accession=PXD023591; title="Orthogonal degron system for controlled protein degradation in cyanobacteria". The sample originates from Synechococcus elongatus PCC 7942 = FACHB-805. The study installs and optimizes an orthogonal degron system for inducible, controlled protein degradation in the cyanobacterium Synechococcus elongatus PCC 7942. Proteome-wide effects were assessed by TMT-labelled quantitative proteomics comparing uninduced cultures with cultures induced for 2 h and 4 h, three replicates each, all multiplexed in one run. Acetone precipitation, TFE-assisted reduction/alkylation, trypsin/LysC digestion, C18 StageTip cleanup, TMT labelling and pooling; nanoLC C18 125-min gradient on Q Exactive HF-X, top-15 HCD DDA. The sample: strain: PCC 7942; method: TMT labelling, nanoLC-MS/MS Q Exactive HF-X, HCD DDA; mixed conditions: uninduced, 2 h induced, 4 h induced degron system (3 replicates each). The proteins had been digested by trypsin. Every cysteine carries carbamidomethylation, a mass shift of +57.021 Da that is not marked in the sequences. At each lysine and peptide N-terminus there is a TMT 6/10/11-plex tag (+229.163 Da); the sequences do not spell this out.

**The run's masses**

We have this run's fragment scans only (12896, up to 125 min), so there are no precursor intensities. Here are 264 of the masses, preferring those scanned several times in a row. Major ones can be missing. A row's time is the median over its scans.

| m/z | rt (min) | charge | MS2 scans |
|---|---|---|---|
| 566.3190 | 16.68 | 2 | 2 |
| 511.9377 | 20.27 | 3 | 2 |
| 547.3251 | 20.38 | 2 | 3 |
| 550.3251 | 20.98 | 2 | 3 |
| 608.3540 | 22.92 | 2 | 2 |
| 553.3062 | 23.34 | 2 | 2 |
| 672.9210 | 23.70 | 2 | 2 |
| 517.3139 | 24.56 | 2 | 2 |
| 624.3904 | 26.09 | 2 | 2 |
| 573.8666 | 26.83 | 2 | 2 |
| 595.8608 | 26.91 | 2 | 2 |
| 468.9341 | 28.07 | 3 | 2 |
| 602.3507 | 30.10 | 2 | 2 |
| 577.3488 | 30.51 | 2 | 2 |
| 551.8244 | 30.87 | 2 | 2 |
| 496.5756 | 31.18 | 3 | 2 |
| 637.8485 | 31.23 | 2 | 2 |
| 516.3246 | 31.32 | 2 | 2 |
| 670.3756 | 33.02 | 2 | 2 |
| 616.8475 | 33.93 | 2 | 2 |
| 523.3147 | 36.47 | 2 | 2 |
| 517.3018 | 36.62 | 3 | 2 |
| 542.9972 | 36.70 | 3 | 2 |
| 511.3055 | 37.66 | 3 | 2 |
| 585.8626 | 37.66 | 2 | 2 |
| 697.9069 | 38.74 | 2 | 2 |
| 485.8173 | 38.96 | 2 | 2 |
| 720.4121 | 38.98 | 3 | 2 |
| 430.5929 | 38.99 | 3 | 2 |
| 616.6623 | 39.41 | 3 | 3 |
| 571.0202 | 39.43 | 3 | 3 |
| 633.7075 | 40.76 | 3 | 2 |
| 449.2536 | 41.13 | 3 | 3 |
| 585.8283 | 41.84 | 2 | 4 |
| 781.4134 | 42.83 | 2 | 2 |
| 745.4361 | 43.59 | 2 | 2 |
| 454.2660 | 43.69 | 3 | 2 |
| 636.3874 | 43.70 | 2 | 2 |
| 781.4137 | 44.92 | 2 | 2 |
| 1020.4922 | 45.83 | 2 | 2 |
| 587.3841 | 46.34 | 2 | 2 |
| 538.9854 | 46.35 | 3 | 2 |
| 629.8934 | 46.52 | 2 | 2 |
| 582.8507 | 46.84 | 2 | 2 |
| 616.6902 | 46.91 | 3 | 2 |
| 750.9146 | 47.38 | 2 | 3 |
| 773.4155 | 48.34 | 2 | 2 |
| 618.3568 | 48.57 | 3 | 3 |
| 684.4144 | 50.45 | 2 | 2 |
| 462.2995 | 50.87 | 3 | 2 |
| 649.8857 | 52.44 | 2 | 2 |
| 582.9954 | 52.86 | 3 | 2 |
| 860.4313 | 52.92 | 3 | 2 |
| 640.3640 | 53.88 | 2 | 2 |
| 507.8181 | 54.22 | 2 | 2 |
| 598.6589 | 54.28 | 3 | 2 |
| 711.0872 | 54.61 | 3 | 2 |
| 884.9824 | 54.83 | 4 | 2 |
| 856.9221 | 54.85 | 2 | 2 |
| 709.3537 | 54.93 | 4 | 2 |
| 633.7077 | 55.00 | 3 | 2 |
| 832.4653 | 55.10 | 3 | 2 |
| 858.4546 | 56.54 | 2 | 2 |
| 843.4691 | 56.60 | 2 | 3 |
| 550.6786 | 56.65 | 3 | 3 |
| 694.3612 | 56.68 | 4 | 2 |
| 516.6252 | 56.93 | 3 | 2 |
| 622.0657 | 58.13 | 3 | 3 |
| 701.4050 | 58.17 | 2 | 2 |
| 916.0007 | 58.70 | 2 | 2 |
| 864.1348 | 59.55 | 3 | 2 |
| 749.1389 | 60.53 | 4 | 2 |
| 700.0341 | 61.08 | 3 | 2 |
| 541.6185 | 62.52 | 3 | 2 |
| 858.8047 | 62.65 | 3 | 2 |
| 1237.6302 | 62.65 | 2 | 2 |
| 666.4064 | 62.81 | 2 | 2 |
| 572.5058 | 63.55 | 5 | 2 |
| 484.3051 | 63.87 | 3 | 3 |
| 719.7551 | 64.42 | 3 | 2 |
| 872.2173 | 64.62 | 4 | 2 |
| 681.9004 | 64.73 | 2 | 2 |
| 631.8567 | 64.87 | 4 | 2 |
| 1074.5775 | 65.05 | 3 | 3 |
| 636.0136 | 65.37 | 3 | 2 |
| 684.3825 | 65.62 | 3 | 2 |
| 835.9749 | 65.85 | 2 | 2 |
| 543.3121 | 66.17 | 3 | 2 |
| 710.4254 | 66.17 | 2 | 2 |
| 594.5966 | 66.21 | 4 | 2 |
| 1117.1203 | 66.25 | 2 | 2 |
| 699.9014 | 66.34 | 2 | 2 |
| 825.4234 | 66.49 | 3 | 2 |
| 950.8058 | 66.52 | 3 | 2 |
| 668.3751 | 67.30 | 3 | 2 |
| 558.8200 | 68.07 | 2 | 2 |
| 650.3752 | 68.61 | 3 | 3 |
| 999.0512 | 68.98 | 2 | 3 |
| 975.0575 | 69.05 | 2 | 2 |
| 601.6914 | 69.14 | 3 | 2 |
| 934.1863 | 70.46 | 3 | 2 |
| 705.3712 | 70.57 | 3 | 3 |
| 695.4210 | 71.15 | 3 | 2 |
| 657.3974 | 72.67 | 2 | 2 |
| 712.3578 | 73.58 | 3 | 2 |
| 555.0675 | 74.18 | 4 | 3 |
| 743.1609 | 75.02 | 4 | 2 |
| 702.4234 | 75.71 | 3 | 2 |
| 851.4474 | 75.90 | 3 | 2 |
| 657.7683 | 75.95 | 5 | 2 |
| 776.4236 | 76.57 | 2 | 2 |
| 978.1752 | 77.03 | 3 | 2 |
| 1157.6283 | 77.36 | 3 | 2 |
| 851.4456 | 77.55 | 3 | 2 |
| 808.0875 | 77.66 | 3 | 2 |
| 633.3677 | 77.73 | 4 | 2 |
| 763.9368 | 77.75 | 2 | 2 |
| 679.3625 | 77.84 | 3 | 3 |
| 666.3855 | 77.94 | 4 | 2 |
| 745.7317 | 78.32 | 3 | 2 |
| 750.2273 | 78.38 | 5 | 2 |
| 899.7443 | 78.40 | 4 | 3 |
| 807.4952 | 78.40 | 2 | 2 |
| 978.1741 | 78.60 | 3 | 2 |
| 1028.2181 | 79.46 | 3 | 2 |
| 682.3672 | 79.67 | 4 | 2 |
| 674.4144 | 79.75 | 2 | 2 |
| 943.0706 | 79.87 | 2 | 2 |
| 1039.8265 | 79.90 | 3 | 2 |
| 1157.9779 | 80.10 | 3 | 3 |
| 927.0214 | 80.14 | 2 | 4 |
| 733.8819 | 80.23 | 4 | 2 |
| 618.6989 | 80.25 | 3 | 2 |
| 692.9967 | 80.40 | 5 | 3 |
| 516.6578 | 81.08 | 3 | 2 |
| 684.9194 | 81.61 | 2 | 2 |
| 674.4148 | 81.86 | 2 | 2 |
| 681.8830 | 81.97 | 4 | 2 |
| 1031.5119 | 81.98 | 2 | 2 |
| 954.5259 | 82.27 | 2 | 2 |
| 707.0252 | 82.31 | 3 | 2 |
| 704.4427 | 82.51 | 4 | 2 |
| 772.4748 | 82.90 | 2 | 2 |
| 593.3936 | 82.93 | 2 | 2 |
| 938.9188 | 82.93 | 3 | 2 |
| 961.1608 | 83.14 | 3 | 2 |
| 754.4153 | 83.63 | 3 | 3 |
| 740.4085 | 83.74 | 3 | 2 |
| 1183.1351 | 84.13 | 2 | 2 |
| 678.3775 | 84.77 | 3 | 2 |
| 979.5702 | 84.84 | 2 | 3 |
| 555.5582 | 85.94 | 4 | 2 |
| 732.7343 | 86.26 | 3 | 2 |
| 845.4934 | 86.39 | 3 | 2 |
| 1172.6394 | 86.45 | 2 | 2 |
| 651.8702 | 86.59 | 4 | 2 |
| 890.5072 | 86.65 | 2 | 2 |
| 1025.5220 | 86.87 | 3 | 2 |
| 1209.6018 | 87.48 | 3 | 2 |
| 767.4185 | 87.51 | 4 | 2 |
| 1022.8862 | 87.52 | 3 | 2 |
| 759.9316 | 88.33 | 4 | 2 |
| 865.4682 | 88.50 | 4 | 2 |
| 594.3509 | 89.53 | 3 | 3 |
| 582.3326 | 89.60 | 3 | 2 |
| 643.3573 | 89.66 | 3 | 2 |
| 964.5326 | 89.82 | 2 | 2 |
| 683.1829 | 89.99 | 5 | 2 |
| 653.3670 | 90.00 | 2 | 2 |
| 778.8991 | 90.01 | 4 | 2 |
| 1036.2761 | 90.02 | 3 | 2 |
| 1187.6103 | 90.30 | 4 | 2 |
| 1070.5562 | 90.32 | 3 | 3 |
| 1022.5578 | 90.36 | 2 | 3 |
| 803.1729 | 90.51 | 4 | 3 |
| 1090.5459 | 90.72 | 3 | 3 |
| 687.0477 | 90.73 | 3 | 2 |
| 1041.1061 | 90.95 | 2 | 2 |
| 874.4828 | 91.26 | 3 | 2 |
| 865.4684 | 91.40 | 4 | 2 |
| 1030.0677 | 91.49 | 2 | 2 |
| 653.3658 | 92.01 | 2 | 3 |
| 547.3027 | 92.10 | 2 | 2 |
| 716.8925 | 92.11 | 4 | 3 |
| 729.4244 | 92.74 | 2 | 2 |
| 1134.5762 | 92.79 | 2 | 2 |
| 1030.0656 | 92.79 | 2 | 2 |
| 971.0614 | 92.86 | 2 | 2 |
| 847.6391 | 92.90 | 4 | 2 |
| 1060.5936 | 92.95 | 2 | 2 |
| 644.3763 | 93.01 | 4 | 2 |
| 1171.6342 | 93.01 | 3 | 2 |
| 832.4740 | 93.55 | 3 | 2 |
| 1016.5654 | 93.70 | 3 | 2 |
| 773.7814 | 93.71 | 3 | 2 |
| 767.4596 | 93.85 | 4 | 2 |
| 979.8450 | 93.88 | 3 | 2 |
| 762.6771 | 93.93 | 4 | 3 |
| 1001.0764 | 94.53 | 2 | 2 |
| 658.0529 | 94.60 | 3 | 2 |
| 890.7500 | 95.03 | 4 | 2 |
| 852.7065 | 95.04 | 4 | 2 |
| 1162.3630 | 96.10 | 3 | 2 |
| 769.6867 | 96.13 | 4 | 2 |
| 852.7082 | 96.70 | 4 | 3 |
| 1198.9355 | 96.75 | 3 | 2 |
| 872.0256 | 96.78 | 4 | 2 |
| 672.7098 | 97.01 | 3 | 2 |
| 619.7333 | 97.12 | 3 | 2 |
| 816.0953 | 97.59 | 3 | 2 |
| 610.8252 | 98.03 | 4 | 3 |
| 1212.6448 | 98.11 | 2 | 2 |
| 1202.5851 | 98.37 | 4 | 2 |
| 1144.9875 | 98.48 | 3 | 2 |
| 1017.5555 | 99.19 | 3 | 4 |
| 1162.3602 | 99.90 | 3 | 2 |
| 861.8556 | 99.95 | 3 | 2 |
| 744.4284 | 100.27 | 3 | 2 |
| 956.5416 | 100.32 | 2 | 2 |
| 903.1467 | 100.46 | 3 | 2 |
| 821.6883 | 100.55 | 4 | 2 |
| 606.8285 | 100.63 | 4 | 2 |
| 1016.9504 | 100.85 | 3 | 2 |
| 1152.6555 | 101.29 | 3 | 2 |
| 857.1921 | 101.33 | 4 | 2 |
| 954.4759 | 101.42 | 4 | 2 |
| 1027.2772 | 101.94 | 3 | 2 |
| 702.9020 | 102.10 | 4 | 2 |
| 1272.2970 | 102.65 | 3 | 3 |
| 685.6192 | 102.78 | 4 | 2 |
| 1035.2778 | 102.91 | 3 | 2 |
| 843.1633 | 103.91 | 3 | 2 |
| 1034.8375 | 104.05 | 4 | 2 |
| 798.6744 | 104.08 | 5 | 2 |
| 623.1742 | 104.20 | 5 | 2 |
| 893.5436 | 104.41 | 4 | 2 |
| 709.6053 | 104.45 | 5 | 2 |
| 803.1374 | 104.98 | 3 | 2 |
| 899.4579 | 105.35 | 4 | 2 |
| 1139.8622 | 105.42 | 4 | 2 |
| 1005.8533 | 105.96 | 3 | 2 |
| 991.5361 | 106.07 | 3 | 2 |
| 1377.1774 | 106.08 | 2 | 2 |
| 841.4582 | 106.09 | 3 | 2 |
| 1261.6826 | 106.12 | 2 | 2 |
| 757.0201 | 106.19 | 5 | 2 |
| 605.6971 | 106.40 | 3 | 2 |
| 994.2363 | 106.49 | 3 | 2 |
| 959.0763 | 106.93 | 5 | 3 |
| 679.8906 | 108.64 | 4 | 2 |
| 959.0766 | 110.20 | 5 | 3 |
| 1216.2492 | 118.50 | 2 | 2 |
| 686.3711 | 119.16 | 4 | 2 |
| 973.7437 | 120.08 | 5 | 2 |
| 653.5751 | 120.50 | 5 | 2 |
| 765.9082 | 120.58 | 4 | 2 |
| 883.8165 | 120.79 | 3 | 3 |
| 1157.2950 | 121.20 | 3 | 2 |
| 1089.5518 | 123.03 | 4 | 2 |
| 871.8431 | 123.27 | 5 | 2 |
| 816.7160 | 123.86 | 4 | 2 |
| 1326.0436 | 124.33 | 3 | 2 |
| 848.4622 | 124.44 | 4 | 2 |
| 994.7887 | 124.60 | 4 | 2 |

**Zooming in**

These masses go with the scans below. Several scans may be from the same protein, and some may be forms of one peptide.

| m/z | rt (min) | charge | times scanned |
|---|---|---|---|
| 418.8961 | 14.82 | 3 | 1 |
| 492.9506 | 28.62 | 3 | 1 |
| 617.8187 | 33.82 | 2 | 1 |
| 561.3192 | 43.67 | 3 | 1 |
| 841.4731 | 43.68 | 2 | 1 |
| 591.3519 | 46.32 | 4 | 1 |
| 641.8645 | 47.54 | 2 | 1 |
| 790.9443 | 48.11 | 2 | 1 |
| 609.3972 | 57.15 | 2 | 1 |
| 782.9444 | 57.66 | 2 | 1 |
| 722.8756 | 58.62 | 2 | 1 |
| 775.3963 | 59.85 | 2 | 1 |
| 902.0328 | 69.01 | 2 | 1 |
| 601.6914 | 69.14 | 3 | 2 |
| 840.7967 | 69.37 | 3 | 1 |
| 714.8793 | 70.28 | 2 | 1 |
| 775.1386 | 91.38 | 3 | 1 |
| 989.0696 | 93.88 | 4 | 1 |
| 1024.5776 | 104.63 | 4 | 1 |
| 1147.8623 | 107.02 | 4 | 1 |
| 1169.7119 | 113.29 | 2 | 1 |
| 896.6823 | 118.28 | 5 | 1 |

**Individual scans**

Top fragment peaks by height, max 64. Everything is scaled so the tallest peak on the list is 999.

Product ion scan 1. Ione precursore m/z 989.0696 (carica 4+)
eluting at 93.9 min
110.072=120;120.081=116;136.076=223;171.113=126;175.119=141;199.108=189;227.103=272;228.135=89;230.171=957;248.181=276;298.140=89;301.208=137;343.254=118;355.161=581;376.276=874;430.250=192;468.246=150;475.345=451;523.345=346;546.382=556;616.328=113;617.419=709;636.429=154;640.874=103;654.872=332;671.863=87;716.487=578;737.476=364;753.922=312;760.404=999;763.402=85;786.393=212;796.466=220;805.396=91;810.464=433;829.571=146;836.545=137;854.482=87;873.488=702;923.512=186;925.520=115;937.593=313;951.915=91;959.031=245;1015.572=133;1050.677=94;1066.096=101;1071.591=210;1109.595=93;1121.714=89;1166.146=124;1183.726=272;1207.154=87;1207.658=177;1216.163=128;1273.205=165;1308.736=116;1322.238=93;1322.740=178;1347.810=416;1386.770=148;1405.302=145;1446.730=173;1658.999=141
Fragment assignments: 760.404 b5, 230.171 whole tag, 376.276 y1, 617.419 y4, 873.488 b6, 355.161 internal-QPE, 716.487 y5, 546.382 y3, 475.345 y2, 1183.726 y9, 136.076 imm. Y, 1071.591 b8, 1207.658 b18-NH3^2+i, 468.246 internal-PEQI, 829.571 y6, 343.254 b1, 1207.154 b18-NH3^2
Sequences that fit: {"LSSQDIPTPYNGKLENLTIVQPEQIVAAVK": "probable"}
Source protein: Pyruvate/2-oxoglutarate dehydrogenase complex dehydrogenase (E1) component (Synpcc7942_0143, Q31RZ4)
Another precursor seems to contribute: AEWFTSKPTLPEAITVTIFK (3+, m/z 989.58): 430.250 b2, 523.345 y2, 616.328 b3, 636.429 y3, 737.476 y4, 763.402 b4, 836.545 y5, 937.593 y6, 1050.677 y7, 1121.714 y8, 1308.736 b7, 1347.810 y10, 1658.999 y13

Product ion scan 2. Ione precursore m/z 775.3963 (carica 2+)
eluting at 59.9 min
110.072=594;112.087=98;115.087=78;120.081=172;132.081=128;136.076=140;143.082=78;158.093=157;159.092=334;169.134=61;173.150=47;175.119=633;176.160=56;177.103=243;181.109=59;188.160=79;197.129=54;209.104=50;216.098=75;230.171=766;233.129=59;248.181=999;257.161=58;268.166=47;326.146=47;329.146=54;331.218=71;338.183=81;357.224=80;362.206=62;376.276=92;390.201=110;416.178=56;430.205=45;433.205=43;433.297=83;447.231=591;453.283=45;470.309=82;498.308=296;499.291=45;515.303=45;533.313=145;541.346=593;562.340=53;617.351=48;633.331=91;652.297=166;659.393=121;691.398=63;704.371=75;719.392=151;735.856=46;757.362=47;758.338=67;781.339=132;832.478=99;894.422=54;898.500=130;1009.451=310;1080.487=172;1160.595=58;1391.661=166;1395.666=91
Fragment assignments: 230.171 whole tag, 175.119 y1, 541.346 y5, 1009.451 b6, 1080.487 b7, 120.081 imm. F, 652.297 b3, 158.093 y1-NH3, 781.339 b4, 898.500 y8, 390.201 b1, 112.087 imm. R-NH3, 470.309 y4, 362.206 a1, 1160.595 y10, 257.161 y2-NH3, 894.422 b5, 268.166 internal-APV, 453.283 y4-NH3
Sequences that fit: {"CFDELDAPVVR": "secure"}
Source protein: Pyruvate/2-oxoglutarate dehydrogenase complex dehydrogenase (E1) component (Synpcc7942_0143, Q31RZ4)

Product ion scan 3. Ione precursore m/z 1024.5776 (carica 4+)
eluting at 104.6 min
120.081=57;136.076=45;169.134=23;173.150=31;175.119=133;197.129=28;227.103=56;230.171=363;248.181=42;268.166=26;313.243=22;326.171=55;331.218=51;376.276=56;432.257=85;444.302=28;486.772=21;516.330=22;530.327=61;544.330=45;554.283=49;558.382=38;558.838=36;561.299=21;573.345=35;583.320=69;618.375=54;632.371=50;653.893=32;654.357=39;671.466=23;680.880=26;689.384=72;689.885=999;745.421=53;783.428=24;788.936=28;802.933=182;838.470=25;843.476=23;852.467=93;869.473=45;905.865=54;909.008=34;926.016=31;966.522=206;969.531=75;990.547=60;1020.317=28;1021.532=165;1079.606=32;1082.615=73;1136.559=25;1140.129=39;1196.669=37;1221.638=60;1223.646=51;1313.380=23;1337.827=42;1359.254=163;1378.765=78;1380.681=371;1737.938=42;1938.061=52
Fragment assignments: 689.885 b8^2, 1380.681 y12, 230.171 whole tag, 966.522 b13^2, 802.933 b10^2, 1021.532 y9, 1359.254 y22^2, 175.119 y1, 852.467 b11^2, 432.257 y4, 1378.765 b8, 969.531 y15^2, 1082.615 y17^2, 530.327 b5^2, 120.081 imm. F, 227.103 internal-PE, 326.171 internal-PEV, 905.865 b18^3, 745.421 y7, 1938.061 y15, 331.218 b1, 632.371 b7^2, 554.283 internal-PEVID, 544.330 internal-KEG, 869.473 y13^2, 1737.938 y13, 1140.129 y18^2, 558.382 internal-SLK, 1196.669 y19^2, 558.838 b6^2, 573.345 b3, 909.008 b12^2, 1079.606 b15^2, 926.016 y14^2, 444.302 b2, 1020.317 p-NH3^4, 680.880 b8-H2O^2, 1136.559 y10, 671.466 internal-ISLK, 561.299 y5
Sequences that fit: {"TLEKEGFDPEVIDLISLKPFDFEAIEASVR": "probable"}
Source protein: Pyruvate/2-oxoglutarate dehydrogenase complex dehydrogenase (E1) component (Synpcc7942_0143, Q31RZ4)

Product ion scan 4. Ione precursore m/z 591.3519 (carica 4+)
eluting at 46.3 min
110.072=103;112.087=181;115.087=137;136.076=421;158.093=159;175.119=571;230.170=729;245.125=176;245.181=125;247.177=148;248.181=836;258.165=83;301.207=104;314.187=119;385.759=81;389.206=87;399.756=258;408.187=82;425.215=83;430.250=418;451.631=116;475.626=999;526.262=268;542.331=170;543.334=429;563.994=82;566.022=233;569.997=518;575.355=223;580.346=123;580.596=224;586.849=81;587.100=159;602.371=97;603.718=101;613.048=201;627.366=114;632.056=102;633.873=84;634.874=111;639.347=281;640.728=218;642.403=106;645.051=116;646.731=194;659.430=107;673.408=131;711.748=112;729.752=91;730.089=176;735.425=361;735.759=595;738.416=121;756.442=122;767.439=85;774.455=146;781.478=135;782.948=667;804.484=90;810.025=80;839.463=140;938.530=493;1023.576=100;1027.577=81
Fragment assignments: 475.626 b9^3, 230.170 whole tag, 782.948 y12^2, 175.119 y1, 938.530 y8, 543.334 b3, 136.076 imm. Y, 430.250 b2, 639.347 y5, 526.262 y4, 399.756 b5^2, 575.355 b12^3, 613.048 b13^3, 646.731 b14^3, 112.087 imm. R-NH3, 245.125 y2-NH3, 542.331 b11^3, 587.100 p-NH3^4, 158.093 y1-NH3, 839.463 y7, 781.478 b5-NH3, 673.408 internal-KDVT, 738.416 y6, 645.051 y15^3, 627.366 internal-PGKD, 642.403 b4, 301.207 b1, 804.484 b11-NH3^2, 425.215 y3, 408.187 y3-NH3, 586.849 p-H2O^4
Sequences that fit: {"AEIVRPGKDVTVLTYSR": "secure"}
Source protein: Pyruvate/2-oxoglutarate dehydrogenase complex dehydrogenase (E1) component (Synpcc7942_0143, Q31RZ4)

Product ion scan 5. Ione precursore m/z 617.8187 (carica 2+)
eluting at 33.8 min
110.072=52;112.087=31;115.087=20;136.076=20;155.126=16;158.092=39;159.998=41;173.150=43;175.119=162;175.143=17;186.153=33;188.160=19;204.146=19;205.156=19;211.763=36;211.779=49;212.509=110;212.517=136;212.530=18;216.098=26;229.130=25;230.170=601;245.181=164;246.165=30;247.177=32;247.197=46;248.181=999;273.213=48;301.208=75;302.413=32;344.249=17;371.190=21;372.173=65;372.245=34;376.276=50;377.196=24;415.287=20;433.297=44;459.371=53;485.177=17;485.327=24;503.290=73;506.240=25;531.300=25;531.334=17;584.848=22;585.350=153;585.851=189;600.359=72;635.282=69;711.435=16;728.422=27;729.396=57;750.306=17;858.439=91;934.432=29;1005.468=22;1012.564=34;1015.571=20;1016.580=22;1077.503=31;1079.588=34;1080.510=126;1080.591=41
Fragment assignments: 230.170 whole tag, 175.119 y1, 858.439 b6, 301.208 b1, 600.359 b4, 635.282 y5, 729.396 b5, 273.213 a1, 158.092 y1-NH3, 372.245 b2, 112.087 imm. R-NH3, 934.432 y8, 506.240 y4, 229.130 y2-NH3, 485.327 b3, 377.196 y3, 344.249 a2, 750.306 y6
Sequences that fit: {"AAIDEEMAR": "secure"}
Source protein: Pyruvate/2-oxoglutarate dehydrogenase complex dehydrogenase (E1) component (Synpcc7942_0143, Q31RZ4)

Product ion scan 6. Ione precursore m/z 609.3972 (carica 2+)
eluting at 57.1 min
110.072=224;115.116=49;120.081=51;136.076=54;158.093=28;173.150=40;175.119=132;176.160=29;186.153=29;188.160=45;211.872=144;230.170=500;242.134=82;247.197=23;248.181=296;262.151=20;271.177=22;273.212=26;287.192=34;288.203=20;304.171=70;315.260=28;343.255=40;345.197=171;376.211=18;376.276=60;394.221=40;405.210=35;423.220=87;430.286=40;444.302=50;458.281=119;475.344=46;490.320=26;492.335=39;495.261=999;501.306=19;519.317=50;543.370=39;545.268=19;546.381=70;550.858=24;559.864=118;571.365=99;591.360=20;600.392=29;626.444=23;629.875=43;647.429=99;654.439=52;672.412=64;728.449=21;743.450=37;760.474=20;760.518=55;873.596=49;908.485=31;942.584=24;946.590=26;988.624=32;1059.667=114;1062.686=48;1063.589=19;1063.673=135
Fragment assignments: 230.170 whole tag, 345.197 b1, 458.281 b2, 647.429 y4, 571.365 b3, 546.381 y3, 672.412 b4, 760.518 y5, 873.596 y6, 475.344 y2, 430.286 a2, 543.370 a3, 743.450 b5, 600.392 p-H2O^2, 550.858 b6^2
Sequences that fit: {"DLLTAKV": "secure"}
Source protein: Pyruvate/2-oxoglutarate dehydrogenase complex dehydrogenase (E1) component (Synpcc7942_0143, Q31RZ4)

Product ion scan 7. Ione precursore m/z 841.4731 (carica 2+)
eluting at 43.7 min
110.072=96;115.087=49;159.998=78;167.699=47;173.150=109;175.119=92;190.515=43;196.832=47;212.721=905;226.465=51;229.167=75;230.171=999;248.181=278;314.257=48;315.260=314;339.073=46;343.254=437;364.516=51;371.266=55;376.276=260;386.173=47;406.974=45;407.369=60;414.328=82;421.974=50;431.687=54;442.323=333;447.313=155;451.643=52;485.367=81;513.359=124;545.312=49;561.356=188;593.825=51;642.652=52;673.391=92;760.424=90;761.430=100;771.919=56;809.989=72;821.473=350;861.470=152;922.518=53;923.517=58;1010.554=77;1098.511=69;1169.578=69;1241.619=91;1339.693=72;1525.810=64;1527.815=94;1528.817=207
Fragment assignments: 230.171 whole tag, 343.254 b1, 821.473 y5, 442.323 b2, 315.260 a1, 376.276 y1, 561.356 y3, 447.313 y2, 861.470 b6, 513.359 b3, 673.391 b4, 760.424 b5, 414.328 a2, 485.367 a3, 1339.693 y10, 1169.578 y8, 923.517 y6+i, 922.518 y6
Sequences that fit: {"IVACSTPYNAK": "secure"}
Source protein: Pyruvate/2-oxoglutarate dehydrogenase complex dehydrogenase (E1) component (Synpcc7942_0143, Q31RZ4)

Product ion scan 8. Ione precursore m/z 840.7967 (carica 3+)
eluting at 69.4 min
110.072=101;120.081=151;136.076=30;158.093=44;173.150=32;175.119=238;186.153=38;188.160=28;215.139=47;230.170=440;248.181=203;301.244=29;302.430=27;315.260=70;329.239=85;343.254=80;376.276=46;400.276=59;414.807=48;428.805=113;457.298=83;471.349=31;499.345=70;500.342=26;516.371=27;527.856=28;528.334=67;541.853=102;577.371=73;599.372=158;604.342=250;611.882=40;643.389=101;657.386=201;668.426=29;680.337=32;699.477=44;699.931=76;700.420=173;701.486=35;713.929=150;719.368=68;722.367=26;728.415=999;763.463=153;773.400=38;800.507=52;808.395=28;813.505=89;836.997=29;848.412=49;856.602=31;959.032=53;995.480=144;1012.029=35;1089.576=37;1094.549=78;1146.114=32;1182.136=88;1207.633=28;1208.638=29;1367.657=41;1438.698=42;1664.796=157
Fragment assignments: 230.170 whole tag, 604.342 y6, 175.119 y1, 657.386 b8^2, 1664.796 y15, 763.463 b10^2, 120.081 imm. F, 713.929 b9^2, 995.480 y9, 428.805 b4^2, 541.853 b6^2, 343.254 b1, 1094.549 y10, 577.371 b7^2, 315.260 a1, 499.345 b3, 719.368 y7, 400.276 b2, 959.032 b13^2, 848.412 y8, 158.093 y1-NH3, 1438.698 y13, 1367.657 y12, 1089.576 y18^2, 471.349 a3, 856.602 b4, 836.997 b11^2, 1208.638 y11+i, 1207.633 y11
Sequences that fit: {"LGVKPEACLVFEDSVSGVR": "secure"}
Source protein: HAD-superfamily hydrolase subfamily IA, variant 3 (Synpcc7942_1351, Q31NI8)

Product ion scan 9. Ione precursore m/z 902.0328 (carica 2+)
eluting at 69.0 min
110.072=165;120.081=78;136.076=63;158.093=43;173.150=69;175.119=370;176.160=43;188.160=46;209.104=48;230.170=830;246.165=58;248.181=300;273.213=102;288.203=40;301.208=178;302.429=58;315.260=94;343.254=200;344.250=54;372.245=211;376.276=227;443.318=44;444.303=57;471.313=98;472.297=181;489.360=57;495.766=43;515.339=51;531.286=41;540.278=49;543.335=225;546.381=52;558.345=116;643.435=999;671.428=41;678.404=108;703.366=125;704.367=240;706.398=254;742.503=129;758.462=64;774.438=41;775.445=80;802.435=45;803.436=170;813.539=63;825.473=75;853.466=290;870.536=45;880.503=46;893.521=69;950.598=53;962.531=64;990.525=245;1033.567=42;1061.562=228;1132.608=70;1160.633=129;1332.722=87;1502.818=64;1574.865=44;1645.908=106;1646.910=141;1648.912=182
Fragment assignments: 643.435 y4, 230.170 whole tag, 853.466 b5, 706.398 b4, 990.525 b6, 1061.562 b7, 376.276 y1, 543.335 b3, 343.254 b1, 472.297 b2, 110.072 imm. H, 742.503 y5, 1160.633 b8, 678.404 a4, 315.260 a1, 120.081 imm. F, 825.473 a5, 893.521 p-NH3^2, 962.531 a6, 136.076 imm. Y, 813.539 y6, 444.303 a2, 489.360 y2, 950.598 y7, 546.381 y3, 515.339 a3, 209.104 internal-HA, 495.766 b6^2, 1033.567 a7, 531.286 b7^2
Sequences that fit: {"LEAYFHAVPGLK": "secure"}
Source protein: Pyruvate/2-oxoglutarate dehydrogenase complex dehydrogenase (E1) component (Synpcc7942_0143, Q31RZ4)
Another precursor seems to contribute: AAVSLSVSTVTPLGDR (2+, m/z 901.51): 175.119 y1, 372.245 b2, 471.313 b3, 558.345 b4, 671.428 b5, 758.462 b6

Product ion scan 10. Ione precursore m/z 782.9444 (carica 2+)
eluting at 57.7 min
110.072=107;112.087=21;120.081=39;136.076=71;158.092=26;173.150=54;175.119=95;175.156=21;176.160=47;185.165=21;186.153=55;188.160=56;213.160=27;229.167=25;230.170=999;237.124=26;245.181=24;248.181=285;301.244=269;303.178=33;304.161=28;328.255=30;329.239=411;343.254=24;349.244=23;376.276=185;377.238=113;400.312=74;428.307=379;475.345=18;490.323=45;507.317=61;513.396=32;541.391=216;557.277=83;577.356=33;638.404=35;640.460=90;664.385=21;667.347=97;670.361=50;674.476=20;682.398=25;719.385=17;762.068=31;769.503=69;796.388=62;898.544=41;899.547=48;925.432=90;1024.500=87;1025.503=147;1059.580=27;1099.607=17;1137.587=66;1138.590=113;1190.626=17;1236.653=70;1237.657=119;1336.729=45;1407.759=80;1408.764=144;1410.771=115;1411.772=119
Fragment assignments: 230.170 whole tag, 329.239 b1, 428.307 b2, 301.244 a1, 541.391 b3, 376.276 y1, 667.347 y3, 640.460 b4, 925.432 y5, 1024.500 y6, 400.312 a2, 1236.653 y8, 769.503 b5, 1137.587 y7, 796.388 y4, 507.317 y2, 898.544 b6, 513.396 a3
Sequences that fit: {"VVIVEECMK": "secure"}
Source protein: Pyruvate/2-oxoglutarate dehydrogenase complex dehydrogenase (E1) component (Synpcc7942_0143, Q31RZ4)

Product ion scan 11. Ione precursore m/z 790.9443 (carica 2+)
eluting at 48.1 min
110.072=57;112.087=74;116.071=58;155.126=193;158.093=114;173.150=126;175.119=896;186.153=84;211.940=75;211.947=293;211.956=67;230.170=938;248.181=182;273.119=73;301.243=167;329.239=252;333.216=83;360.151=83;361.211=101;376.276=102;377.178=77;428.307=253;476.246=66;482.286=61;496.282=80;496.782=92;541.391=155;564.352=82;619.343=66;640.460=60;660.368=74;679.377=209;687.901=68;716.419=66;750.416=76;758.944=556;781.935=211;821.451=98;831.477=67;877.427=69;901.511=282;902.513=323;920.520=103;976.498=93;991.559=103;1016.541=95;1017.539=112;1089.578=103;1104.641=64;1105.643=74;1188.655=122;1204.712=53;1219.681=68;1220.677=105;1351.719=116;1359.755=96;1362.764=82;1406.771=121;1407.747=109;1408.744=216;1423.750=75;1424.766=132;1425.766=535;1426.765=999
Compared with scan 10, the neutral mass is about 16.00 Da heavier. Recurring here: scan 10's b1, b2, b3, b4 and y1.
Fragment assignments: 230.170 whole tag, 758.944 p-CH4SO^2, 428.307 b2, 329.239 b1, 781.935 p-H2O^2, 301.243 a1, 541.391 b3, 1188.655 y8-CH4SO, 1089.578 y7-CH4SO, 376.276 y1, 976.498 y6-CH4SO, 877.427 y5-CH4SO, 619.343 y3-CH4SO, 640.460 b4
Sequences that fit: {"VVIVEECM[+15.9949]K": "probable"}
Source protein: Pyruvate/2-oxoglutarate dehydrogenase complex dehydrogenase (E1) component (Synpcc7942_0143, Q31RZ4)

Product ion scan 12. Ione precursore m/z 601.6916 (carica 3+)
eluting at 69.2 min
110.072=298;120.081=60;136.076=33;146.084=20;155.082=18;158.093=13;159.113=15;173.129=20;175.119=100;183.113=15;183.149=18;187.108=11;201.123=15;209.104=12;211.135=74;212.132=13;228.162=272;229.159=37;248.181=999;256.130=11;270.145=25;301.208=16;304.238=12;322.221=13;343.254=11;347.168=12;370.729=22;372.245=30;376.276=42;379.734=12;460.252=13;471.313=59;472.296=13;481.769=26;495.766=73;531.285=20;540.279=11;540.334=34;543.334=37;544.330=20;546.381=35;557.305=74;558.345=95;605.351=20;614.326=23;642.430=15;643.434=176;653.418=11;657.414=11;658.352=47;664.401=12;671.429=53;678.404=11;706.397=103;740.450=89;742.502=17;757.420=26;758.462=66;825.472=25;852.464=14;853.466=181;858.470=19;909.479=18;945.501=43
Same neutral mass as scan 9, at another charge and at about the same time. The peaks in common include that scan's b4, b5, b6^2, b7^2, y1, y3, y4 and y5.
Fragment assignments: 110.072 imm. H, 853.466 b5, 643.434 y4, 706.397 b4, 495.766 b6^2, 120.081 imm. F, 376.276 y1, 543.334 b3, 546.381 y3, 136.076 imm. Y, 825.472 a5, 531.285 b7^2, 742.502 y5, 322.221 y4^2, 472.296 b2, 678.404 a4, 343.254 b1
Sequences that fit: {"LEAYFHAVPGLK": "secure"}
Source protein: Pyruvate/2-oxoglutarate dehydrogenase complex dehydrogenase (E1) component (Synpcc7942_0143, Q31RZ4)
Another precursor seems to contribute: AAVSLSVSTVTPLGDR (3+, m/z 601.35): 175.119 y1, 347.168 y3, 372.245 b2, 460.252 y4, 471.313 b3, 557.305 y5, 558.345 b4, 658.352 y6, 671.429 b5, 757.420 y7, 758.462 b6, 858.470 y8, 945.501 y9

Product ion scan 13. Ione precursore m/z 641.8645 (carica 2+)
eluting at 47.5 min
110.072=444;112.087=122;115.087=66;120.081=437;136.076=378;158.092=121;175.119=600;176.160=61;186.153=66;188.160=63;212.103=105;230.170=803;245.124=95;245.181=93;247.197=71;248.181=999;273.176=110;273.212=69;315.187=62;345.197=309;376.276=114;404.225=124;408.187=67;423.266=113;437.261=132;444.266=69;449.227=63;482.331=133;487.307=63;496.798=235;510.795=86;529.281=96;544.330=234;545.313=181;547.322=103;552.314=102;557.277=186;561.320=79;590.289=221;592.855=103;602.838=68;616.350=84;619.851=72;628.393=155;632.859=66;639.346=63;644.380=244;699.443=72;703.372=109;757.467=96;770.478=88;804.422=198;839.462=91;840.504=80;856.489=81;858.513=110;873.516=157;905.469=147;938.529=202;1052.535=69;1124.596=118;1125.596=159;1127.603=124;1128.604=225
Compared with scan 4, this peptide measures about 1079.66 Da lighter. Recurring here: scan 4's y1, y5, y7 and y8.
Fragment assignments: 230.170 whole tag, 175.119 y1, 136.076 imm. Y, 345.197 b1, 644.380 b4, 938.529 y8, 545.313 b3, 112.087 imm. R-NH3, 158.092 y1-NH3, 858.513 b6, 757.467 b5, 245.124 y2-NH3, 839.462 y7, 840.504 b6-H2O, 444.266 b2, 408.187 y3-NH3, 632.859 p-H2O^2, 639.346 y5
Sequences that fit: {"DVTVLTYSR": "secure"}
Source protein: Pyruvate/2-oxoglutarate dehydrogenase complex dehydrogenase (E1) component (Synpcc7942_0143, Q31RZ4)

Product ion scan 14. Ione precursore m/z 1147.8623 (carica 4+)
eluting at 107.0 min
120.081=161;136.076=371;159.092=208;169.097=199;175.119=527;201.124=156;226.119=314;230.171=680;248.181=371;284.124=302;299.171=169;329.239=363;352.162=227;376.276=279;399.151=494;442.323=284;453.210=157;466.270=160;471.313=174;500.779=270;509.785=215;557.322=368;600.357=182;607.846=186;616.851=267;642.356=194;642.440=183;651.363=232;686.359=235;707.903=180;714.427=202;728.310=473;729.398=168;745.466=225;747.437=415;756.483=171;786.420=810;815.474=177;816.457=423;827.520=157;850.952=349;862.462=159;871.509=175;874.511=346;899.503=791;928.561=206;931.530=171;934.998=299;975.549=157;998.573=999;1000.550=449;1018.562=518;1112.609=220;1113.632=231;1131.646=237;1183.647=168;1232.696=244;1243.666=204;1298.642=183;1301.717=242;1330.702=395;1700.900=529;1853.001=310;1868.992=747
Fragment assignments: 1868.992 y18, 230.171 whole tag, 1700.900 y16, 175.119 y1, 1018.562 b8, 399.151 internal-PADD, 1000.550 b8-H2O, 747.437 y7, 1330.702 y12, 136.076 imm. Y, 850.952 y16^2, 874.511 b6, 284.124 internal-PAD, 934.998 y18^2, 1232.696 b10, 1301.717 b11-H2O, 1131.646 b9, 1113.632 b9-H2O, 745.466 b5, 1112.609 y10, 1298.642 y25^2, 931.530 b7, 299.171 internal-QAV, 1183.647 y11, 120.081 imm. F, 862.462 y8, 975.549 y9
Sequences that fit: {"ITSTLEGSITSIQAVYVPADDLTDPAPATTFAHLDATTVLSR": "probable"}

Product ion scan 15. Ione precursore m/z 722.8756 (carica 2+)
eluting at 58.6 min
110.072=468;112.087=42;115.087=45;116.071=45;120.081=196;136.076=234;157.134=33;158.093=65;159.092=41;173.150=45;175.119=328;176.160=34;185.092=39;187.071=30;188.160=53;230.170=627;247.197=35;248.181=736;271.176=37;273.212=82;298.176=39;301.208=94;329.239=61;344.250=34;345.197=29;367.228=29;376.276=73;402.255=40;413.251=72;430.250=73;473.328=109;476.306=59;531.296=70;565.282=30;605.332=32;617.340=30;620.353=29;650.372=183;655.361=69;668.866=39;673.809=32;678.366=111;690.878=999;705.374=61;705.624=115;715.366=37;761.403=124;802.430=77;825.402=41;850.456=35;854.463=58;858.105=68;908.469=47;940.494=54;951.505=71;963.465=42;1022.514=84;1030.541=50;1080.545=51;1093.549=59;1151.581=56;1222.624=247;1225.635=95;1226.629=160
Fragment assignments: 690.878 p-CH4SO^2, 230.170 whole tag, 175.119 y1, 120.081 imm. F, 650.372 a4, 761.403 b5-CH4SO, 678.366 b4, 301.208 b1, 1022.514 b7-CH4SO, 273.212 a1, 430.250 b2, 951.505 y8-CH4SO, 531.296 b3, 158.093 y1-NH3, 1093.549 b8-CH4SO, 1080.545 y9-CH4SO, 908.469 b6-CH4SO, 112.087 imm. R-NH3, 825.402 b5, 402.255 a2, 271.176 y2-NH3, 850.456 y7-CH4SO, 620.353 y5
Sequences that fit: {"AETFM[+15.9949]FNALR": "secure"}
Source protein: Pyruvate/2-oxoglutarate dehydrogenase complex dehydrogenase (E1) component (Synpcc7942_0143, Q31RZ4)

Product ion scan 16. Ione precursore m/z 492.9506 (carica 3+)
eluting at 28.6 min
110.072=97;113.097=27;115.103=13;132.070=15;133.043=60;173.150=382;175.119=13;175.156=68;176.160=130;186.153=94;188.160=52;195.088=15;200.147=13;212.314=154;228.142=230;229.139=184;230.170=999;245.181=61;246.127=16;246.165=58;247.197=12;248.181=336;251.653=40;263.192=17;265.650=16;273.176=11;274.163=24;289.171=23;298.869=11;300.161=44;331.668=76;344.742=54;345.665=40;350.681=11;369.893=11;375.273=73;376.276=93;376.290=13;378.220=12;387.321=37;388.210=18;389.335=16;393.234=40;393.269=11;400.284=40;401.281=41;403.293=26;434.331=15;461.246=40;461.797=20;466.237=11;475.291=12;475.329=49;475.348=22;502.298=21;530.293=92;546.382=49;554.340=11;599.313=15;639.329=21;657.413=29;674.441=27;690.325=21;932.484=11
Fragment assignments: 230.170 whole tag, 110.072 imm. H, 376.276 y1, 530.293 b2, 133.043 imm. C(cam), 546.382 y3, 345.665 b3^2, 393.234 b1, 657.413 y4-NH3, 674.441 y4, 475.348 y2, 502.298 a2, 690.325 b3, 265.650 b2^2, 466.237 b5^2
Sequences that fit: {"YHCLQAVK": "probable"}
Source protein: Pyruvate/2-oxoglutarate dehydrogenase complex dehydrogenase (E1) component (Synpcc7942_0143, Q31RZ4)

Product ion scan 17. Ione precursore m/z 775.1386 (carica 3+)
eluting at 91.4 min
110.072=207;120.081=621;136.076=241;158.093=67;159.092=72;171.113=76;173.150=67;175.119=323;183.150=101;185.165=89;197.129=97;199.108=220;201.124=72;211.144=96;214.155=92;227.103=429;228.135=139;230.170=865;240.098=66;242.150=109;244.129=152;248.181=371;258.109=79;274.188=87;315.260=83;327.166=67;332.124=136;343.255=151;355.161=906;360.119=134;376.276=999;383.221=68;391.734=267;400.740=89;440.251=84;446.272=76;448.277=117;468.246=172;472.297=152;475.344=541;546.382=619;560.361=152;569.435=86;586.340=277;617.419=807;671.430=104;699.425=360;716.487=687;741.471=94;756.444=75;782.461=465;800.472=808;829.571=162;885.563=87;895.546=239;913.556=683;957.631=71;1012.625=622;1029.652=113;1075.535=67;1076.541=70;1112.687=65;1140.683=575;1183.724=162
Compared with scan 1, this peptide measures about 1629.86 Da lighter. The peaks in common include scan 1's b1, y1, y2, y3, y4, y5, y6 and y9.
Fragment assignments: 376.276 y1, 355.161 internal-QPE, 230.170 whole tag, 800.472 b5, 617.419 y4, 716.487 y5, 913.556 b6, 1012.625 b7, 546.382 y3, 1140.683 b8, 475.344 y2, 782.461 b5-H2O, 227.103 internal-PE, 699.425 b4, 586.340 b3, 895.546 b6-H2O, 199.108 internal-PE-CO, 468.246 internal-PEQI, 1183.724 y9, 829.571 y6, 472.297 b2, 343.255 b1, 228.135 internal-NL, 242.150 internal-QI, 671.430 a4, 214.155 internal-QI-CO, 885.563 a6, 315.260 a1, 258.109 internal-EQ, 171.113 internal-VA, 957.631 y7, 240.098 internal-EQ-H2O, 1112.687 a8
Sequences that fit: {"LENLTIVQPEQIVAAVK": "secure"}
Source protein: Pyruvate/2-oxoglutarate dehydrogenase complex dehydrogenase (E1) component (Synpcc7942_0143, Q31RZ4)

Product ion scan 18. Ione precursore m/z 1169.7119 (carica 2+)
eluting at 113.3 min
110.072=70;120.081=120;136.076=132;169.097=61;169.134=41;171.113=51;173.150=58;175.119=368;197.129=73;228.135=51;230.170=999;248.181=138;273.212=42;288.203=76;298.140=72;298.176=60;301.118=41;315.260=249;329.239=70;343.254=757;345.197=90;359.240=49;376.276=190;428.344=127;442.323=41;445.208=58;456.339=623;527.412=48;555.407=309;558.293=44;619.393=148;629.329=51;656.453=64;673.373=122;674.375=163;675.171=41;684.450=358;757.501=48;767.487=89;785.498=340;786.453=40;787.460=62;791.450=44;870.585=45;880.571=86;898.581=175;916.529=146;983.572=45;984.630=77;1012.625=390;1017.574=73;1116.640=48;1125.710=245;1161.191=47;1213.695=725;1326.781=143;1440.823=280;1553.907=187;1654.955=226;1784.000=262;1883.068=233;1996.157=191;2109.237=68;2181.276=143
Fragment assignments: 230.170 whole tag, 343.254 b1, 1213.695 y11, 456.339 b2, 1012.625 b7, 175.119 y1, 684.450 b4, 785.498 b5, 555.407 b3, 1440.823 y13, 1784.000 y16, 315.260 a1, 1125.710 b8, 1883.068 y17, 1654.955 y15, 1996.157 y18, 1553.907 y14, 898.581 b6, 619.393 y5, 916.529 y8, 1326.781 y12, 428.344 a2, 120.081 imm. F, 767.487 b5-H2O, 880.571 b6-H2O, 984.630 a7, 288.203 y2, 1017.574 y9, 197.129 internal-PV, 298.140 internal-PAE, 656.453 a4, 169.097 internal-PA, 298.176 internal-PVT, 445.208 internal-PAEF, 228.135 internal-LN, 629.329 internal-PAEFLA, 359.240 y3, 757.501 a5, 527.412 a3, 1116.640 y10, 1161.191 p-NH3^2, 870.585 a6, 558.293 internal-PAEFL, 169.134 internal-PV-CO
Sequences that fit: {"LIVETLNLPVTPAEFLAIR": "probable"}
Source protein: HAD-superfamily hydrolase subfamily IA, variant 3 (Synpcc7942_1351, Q31NI8)

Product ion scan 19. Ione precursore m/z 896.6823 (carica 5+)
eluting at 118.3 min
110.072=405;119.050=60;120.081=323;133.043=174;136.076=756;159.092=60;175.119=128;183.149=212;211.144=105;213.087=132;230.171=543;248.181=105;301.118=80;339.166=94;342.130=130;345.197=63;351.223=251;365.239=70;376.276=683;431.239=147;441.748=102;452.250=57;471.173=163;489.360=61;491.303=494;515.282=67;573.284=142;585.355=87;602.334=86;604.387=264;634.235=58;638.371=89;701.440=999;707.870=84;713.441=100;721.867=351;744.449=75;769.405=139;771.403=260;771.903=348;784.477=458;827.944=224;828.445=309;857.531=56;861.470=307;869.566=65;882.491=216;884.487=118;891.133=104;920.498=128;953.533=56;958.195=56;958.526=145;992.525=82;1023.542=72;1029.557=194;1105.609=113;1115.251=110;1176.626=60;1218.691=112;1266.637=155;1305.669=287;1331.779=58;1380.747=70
Fragment assignments: 701.440 y4, 136.076 imm. Y, 376.276 y1, 230.171 whole tag, 491.303 y2, 110.072 imm. H, 721.867 b10^2, 771.903 b11^2+i, 120.081 imm. F, 828.445 b12^2+i, 861.470 y5, 1305.669 b9, 604.387 y3, 771.403 b11^2, 351.223 y4^2, 827.944 b12^2, 882.491 b6, 183.149 internal-LP-CO, 1029.557 b7, 133.043 imm. C(cam), 471.173 internal-PDEE, 431.239 y5^2, 958.526 b20^3+i, 573.284 b3, 769.405 b5, 213.087 internal-PD, 342.130 internal-PDE, 920.498 b19^3, 884.487 b13^2, 211.144 internal-LP, 602.334 internal-KED, 345.197 b1, 1176.626 b8, 634.235 internal-PDEEY, 958.195 b20^3
Sequences that fit: {"DNNPVLFFEHVLLYNLKEDLPDEEYICPLDK": "probable"}
Source protein: Pyruvate/2-oxoglutarate dehydrogenase complex dehydrogenase (E1) component (Synpcc7942_0143, Q31RZ4)

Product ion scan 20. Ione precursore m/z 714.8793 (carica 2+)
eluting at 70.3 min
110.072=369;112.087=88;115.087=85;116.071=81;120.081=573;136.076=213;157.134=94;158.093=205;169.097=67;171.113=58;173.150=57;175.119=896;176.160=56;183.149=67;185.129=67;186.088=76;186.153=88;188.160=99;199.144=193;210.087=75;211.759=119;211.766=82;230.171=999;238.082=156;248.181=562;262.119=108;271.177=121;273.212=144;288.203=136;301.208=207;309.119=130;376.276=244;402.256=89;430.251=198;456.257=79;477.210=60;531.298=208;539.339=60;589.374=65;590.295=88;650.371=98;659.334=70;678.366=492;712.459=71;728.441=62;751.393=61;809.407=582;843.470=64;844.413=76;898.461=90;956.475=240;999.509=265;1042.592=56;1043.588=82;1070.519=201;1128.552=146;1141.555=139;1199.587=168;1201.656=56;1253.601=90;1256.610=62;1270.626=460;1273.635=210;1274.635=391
Relative to scan 15, this peptide measures about 15.99 Da lighter. Recurring here: that scan's b1, b2, b3, b4 and y1. Moved by the same mass: scan 15's b5 to 809.407.
Fragment assignments: 230.171 whole tag, 175.119 y1, 809.407 b5, 120.081 imm. F, 678.366 b4, 999.509 y8, 956.475 b6, 531.298 b3, 301.208 b1, 158.093 y1-NH3, 1070.519 b7, 430.251 b2, 1128.552 y9, 273.212 a1, 1141.555 b8, 288.203 y2, 271.177 y2-NH3, 262.119 internal-FN, 650.371 a4, 157.134 internal-AL-CO, 898.461 y7, 402.256 a2, 112.087 imm. R-NH3, 456.257 y4-NH3, 186.088 internal-NA, 185.129 internal-AL, 751.393 y6
Sequences that fit: {"AETFMFNALR": "secure"}
Source protein: Pyruvate/2-oxoglutarate dehydrogenase complex dehydrogenase (E1) component (Synpcc7942_0143, Q31RZ4)

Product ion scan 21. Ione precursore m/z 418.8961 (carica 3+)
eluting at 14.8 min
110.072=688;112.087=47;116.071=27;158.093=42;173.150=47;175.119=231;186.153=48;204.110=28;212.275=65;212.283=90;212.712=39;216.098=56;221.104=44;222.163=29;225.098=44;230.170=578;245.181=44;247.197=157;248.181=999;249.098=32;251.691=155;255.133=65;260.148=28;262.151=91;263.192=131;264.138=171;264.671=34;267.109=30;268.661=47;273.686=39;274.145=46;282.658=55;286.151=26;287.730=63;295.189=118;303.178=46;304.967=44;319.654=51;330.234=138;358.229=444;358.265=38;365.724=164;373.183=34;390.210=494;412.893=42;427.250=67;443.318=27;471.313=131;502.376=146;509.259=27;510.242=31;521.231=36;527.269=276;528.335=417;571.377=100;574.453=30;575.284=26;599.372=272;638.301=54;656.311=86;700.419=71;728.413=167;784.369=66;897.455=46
Fragment assignments: 110.072 imm. H, 230.170 whole tag, 390.210 y3, 358.229 b1, 528.335 b3, 527.269 y4, 599.372 b4, 175.119 y1, 264.138 y4^2, 728.413 b5, 330.234 a1, 471.313 b2, 571.377 a4, 656.311 y5, 700.419 a5, 784.369 y7, 255.133 y4-H2O^2, 216.098 internal-SQ, 638.301 y5-H2O, 319.654 y5-H2O^2, 112.087 imm. R-NH3, 303.178 y2, 897.455 y8, 225.098 internal-HS, 158.093 y1-NH3, 412.893 p-H2O^3, 373.183 y3-NH3, 249.098 internal-EH-H2O, 510.242 y4-NH3, 267.109 internal-EH, 509.259 y4-H2O, 443.318 a2, 286.151 y2-NH3
Sequences that fit: {"QLGAEHSQR": "secure"}
Source protein: Pyruvate/2-oxoglutarate dehydrogenase complex dehydrogenase (E1) component (Synpcc7942_0143, Q31RZ4)

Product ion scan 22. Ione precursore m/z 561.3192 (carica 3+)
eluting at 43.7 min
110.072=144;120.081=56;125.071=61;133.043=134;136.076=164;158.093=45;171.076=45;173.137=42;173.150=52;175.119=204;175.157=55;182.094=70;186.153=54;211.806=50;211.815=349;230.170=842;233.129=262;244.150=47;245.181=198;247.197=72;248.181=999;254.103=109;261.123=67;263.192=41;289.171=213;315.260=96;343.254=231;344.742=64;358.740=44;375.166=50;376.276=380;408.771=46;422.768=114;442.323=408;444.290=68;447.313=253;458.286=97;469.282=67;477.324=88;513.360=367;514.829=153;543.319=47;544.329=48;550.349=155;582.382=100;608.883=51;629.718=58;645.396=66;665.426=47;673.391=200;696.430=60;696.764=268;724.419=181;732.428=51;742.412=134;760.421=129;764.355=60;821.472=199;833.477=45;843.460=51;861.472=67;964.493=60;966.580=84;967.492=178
The same neutral mass as scan 7, in a different charge state and at about the same time. The peaks in common include scan 7's b2, b3, b4, b5, b6, y1, y2 and y5.
Fragment assignments: 230.170 whole tag, 442.323 b2, 376.276 y1, 513.360 b3, 447.313 y2, 343.254 b1, 673.391 b4, 821.472 y5, 724.419 y4, 136.076 imm. Y, 133.043 imm. C(cam), 742.412 b5-H2O, 760.421 b5, 315.260 a1, 861.472 b6, 645.396 a4, 732.428 a5, 843.460 b6-H2O, 375.166 internal-PYN, 544.329 y3-NH3, 833.477 a6
Sequences that fit: {"IVACSTPYNAK": "secure"}
Source protein: Pyruvate/2-oxoglutarate dehydrogenase complex dehydrogenase (E1) component (Synpcc7942_0143, Q31RZ4)

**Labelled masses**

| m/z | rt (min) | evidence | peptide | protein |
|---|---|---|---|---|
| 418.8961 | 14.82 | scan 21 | QLGAEHSQR | Pyruvate/2-oxoglutarate dehydrogenase complex dehydrogenase (E1) component (Q31RZ4) |
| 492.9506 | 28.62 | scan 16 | YHCLQAVK | Pyruvate/2-oxoglutarate dehydrogenase complex dehydrogenase (E1) component (Q31RZ4) |
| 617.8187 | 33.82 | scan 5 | AAIDEEMAR | Pyruvate/2-oxoglutarate dehydrogenase complex dehydrogenase (E1) component (Q31RZ4) |
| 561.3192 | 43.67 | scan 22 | IVACSTPYNAK | Pyruvate/2-oxoglutarate dehydrogenase complex dehydrogenase (E1) component (Q31RZ4) |
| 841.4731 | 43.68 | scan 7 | IVACSTPYNAK | Pyruvate/2-oxoglutarate dehydrogenase complex dehydrogenase (E1) component (Q31RZ4) |
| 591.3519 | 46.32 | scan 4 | AEIVRPGKDVTVLTYSR | Pyruvate/2-oxoglutarate dehydrogenase complex dehydrogenase (E1) component (Q31RZ4) |
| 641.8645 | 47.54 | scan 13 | DVTVLTYSR | Pyruvate/2-oxoglutarate dehydrogenase complex dehydrogenase (E1) component (Q31RZ4) |
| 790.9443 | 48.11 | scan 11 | VVIVEECM[+15.9949]K | Pyruvate/2-oxoglutarate dehydrogenase complex dehydrogenase (E1) component (Q31RZ4) |
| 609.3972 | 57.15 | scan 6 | DLLTAKV | Pyruvate/2-oxoglutarate dehydrogenase complex dehydrogenase (E1) component (Q31RZ4) |
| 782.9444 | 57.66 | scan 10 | VVIVEECMK | Pyruvate/2-oxoglutarate dehydrogenase complex dehydrogenase (E1) component (Q31RZ4) |
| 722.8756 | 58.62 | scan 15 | AETFM[+15.9949]FNALR | Pyruvate/2-oxoglutarate dehydrogenase complex dehydrogenase (E1) component (Q31RZ4) |
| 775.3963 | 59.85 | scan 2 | CFDELDAPVVR | Pyruvate/2-oxoglutarate dehydrogenase complex dehydrogenase (E1) component (Q31RZ4) |
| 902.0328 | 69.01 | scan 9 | LEAYFHAVPGLK | Pyruvate/2-oxoglutarate dehydrogenase complex dehydrogenase (E1) component (Q31RZ4) |
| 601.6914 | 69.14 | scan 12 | LEAYFHAVPGLK | Pyruvate/2-oxoglutarate dehydrogenase complex dehydrogenase (E1) component (Q31RZ4) |
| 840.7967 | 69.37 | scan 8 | LGVKPEACLVFEDSVSGVR | HAD-superfamily hydrolase subfamily IA, variant 3 (Q31NI8) |
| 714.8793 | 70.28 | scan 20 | AETFMFNALR | Pyruvate/2-oxoglutarate dehydrogenase complex dehydrogenase (E1) component (Q31RZ4) |
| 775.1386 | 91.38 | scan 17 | LENLTIVQPEQIVAAVK | Pyruvate/2-oxoglutarate dehydrogenase complex dehydrogenase (E1) component (Q31RZ4) |
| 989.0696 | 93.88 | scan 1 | LSSQDIPTPYNGKLENLTIVQPEQIVAAVK | Pyruvate/2-oxoglutarate dehydrogenase complex dehydrogenase (E1) component (Q31RZ4) |
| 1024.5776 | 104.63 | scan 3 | TLEKEGFDPEVIDLISLKPFDFEAIEASVR | Pyruvate/2-oxoglutarate dehydrogenase complex dehydrogenase (E1) component (Q31RZ4) |
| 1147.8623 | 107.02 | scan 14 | ITSTLEGSITSIQAVYVPADDLTDPAPATTFAHLDATTVLSR | - |
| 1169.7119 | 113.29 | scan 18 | LIVETLNLPVTPAEFLAIR | HAD-superfamily hydrolase subfamily IA, variant 3 (Q31NI8) |
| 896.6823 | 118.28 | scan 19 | DNNPVLFFEHVLLYNLKEDLPDEEYICPLDK | Pyruvate/2-oxoglutarate dehydrogenase complex dehydrogenase (E1) component (Q31RZ4) |

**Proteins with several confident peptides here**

- Scans 1, 2, 3, 4, 5, 6, 7, 9, 10, 11, 12, 13, 15, 16, 17, 19, 20, 21 and 22: 15 peptides of Pyruvate/2-oxoglutarate dehydrogenase complex dehydrogenase (E1) component (Synpcc7942_0143, Q31RZ4). These scans cover residues 2-20, 123-154, 163-210, 213-250, 255-263 and 279-326 of its 326 residues.
- Scans 8 and 18: 2 peptides of HAD-superfamily hydrolase subfamily IA, variant 3 (Synpcc7942_1351, Q31NI8). These scans cover residues 60-78 and 162-180 of its 236 residues.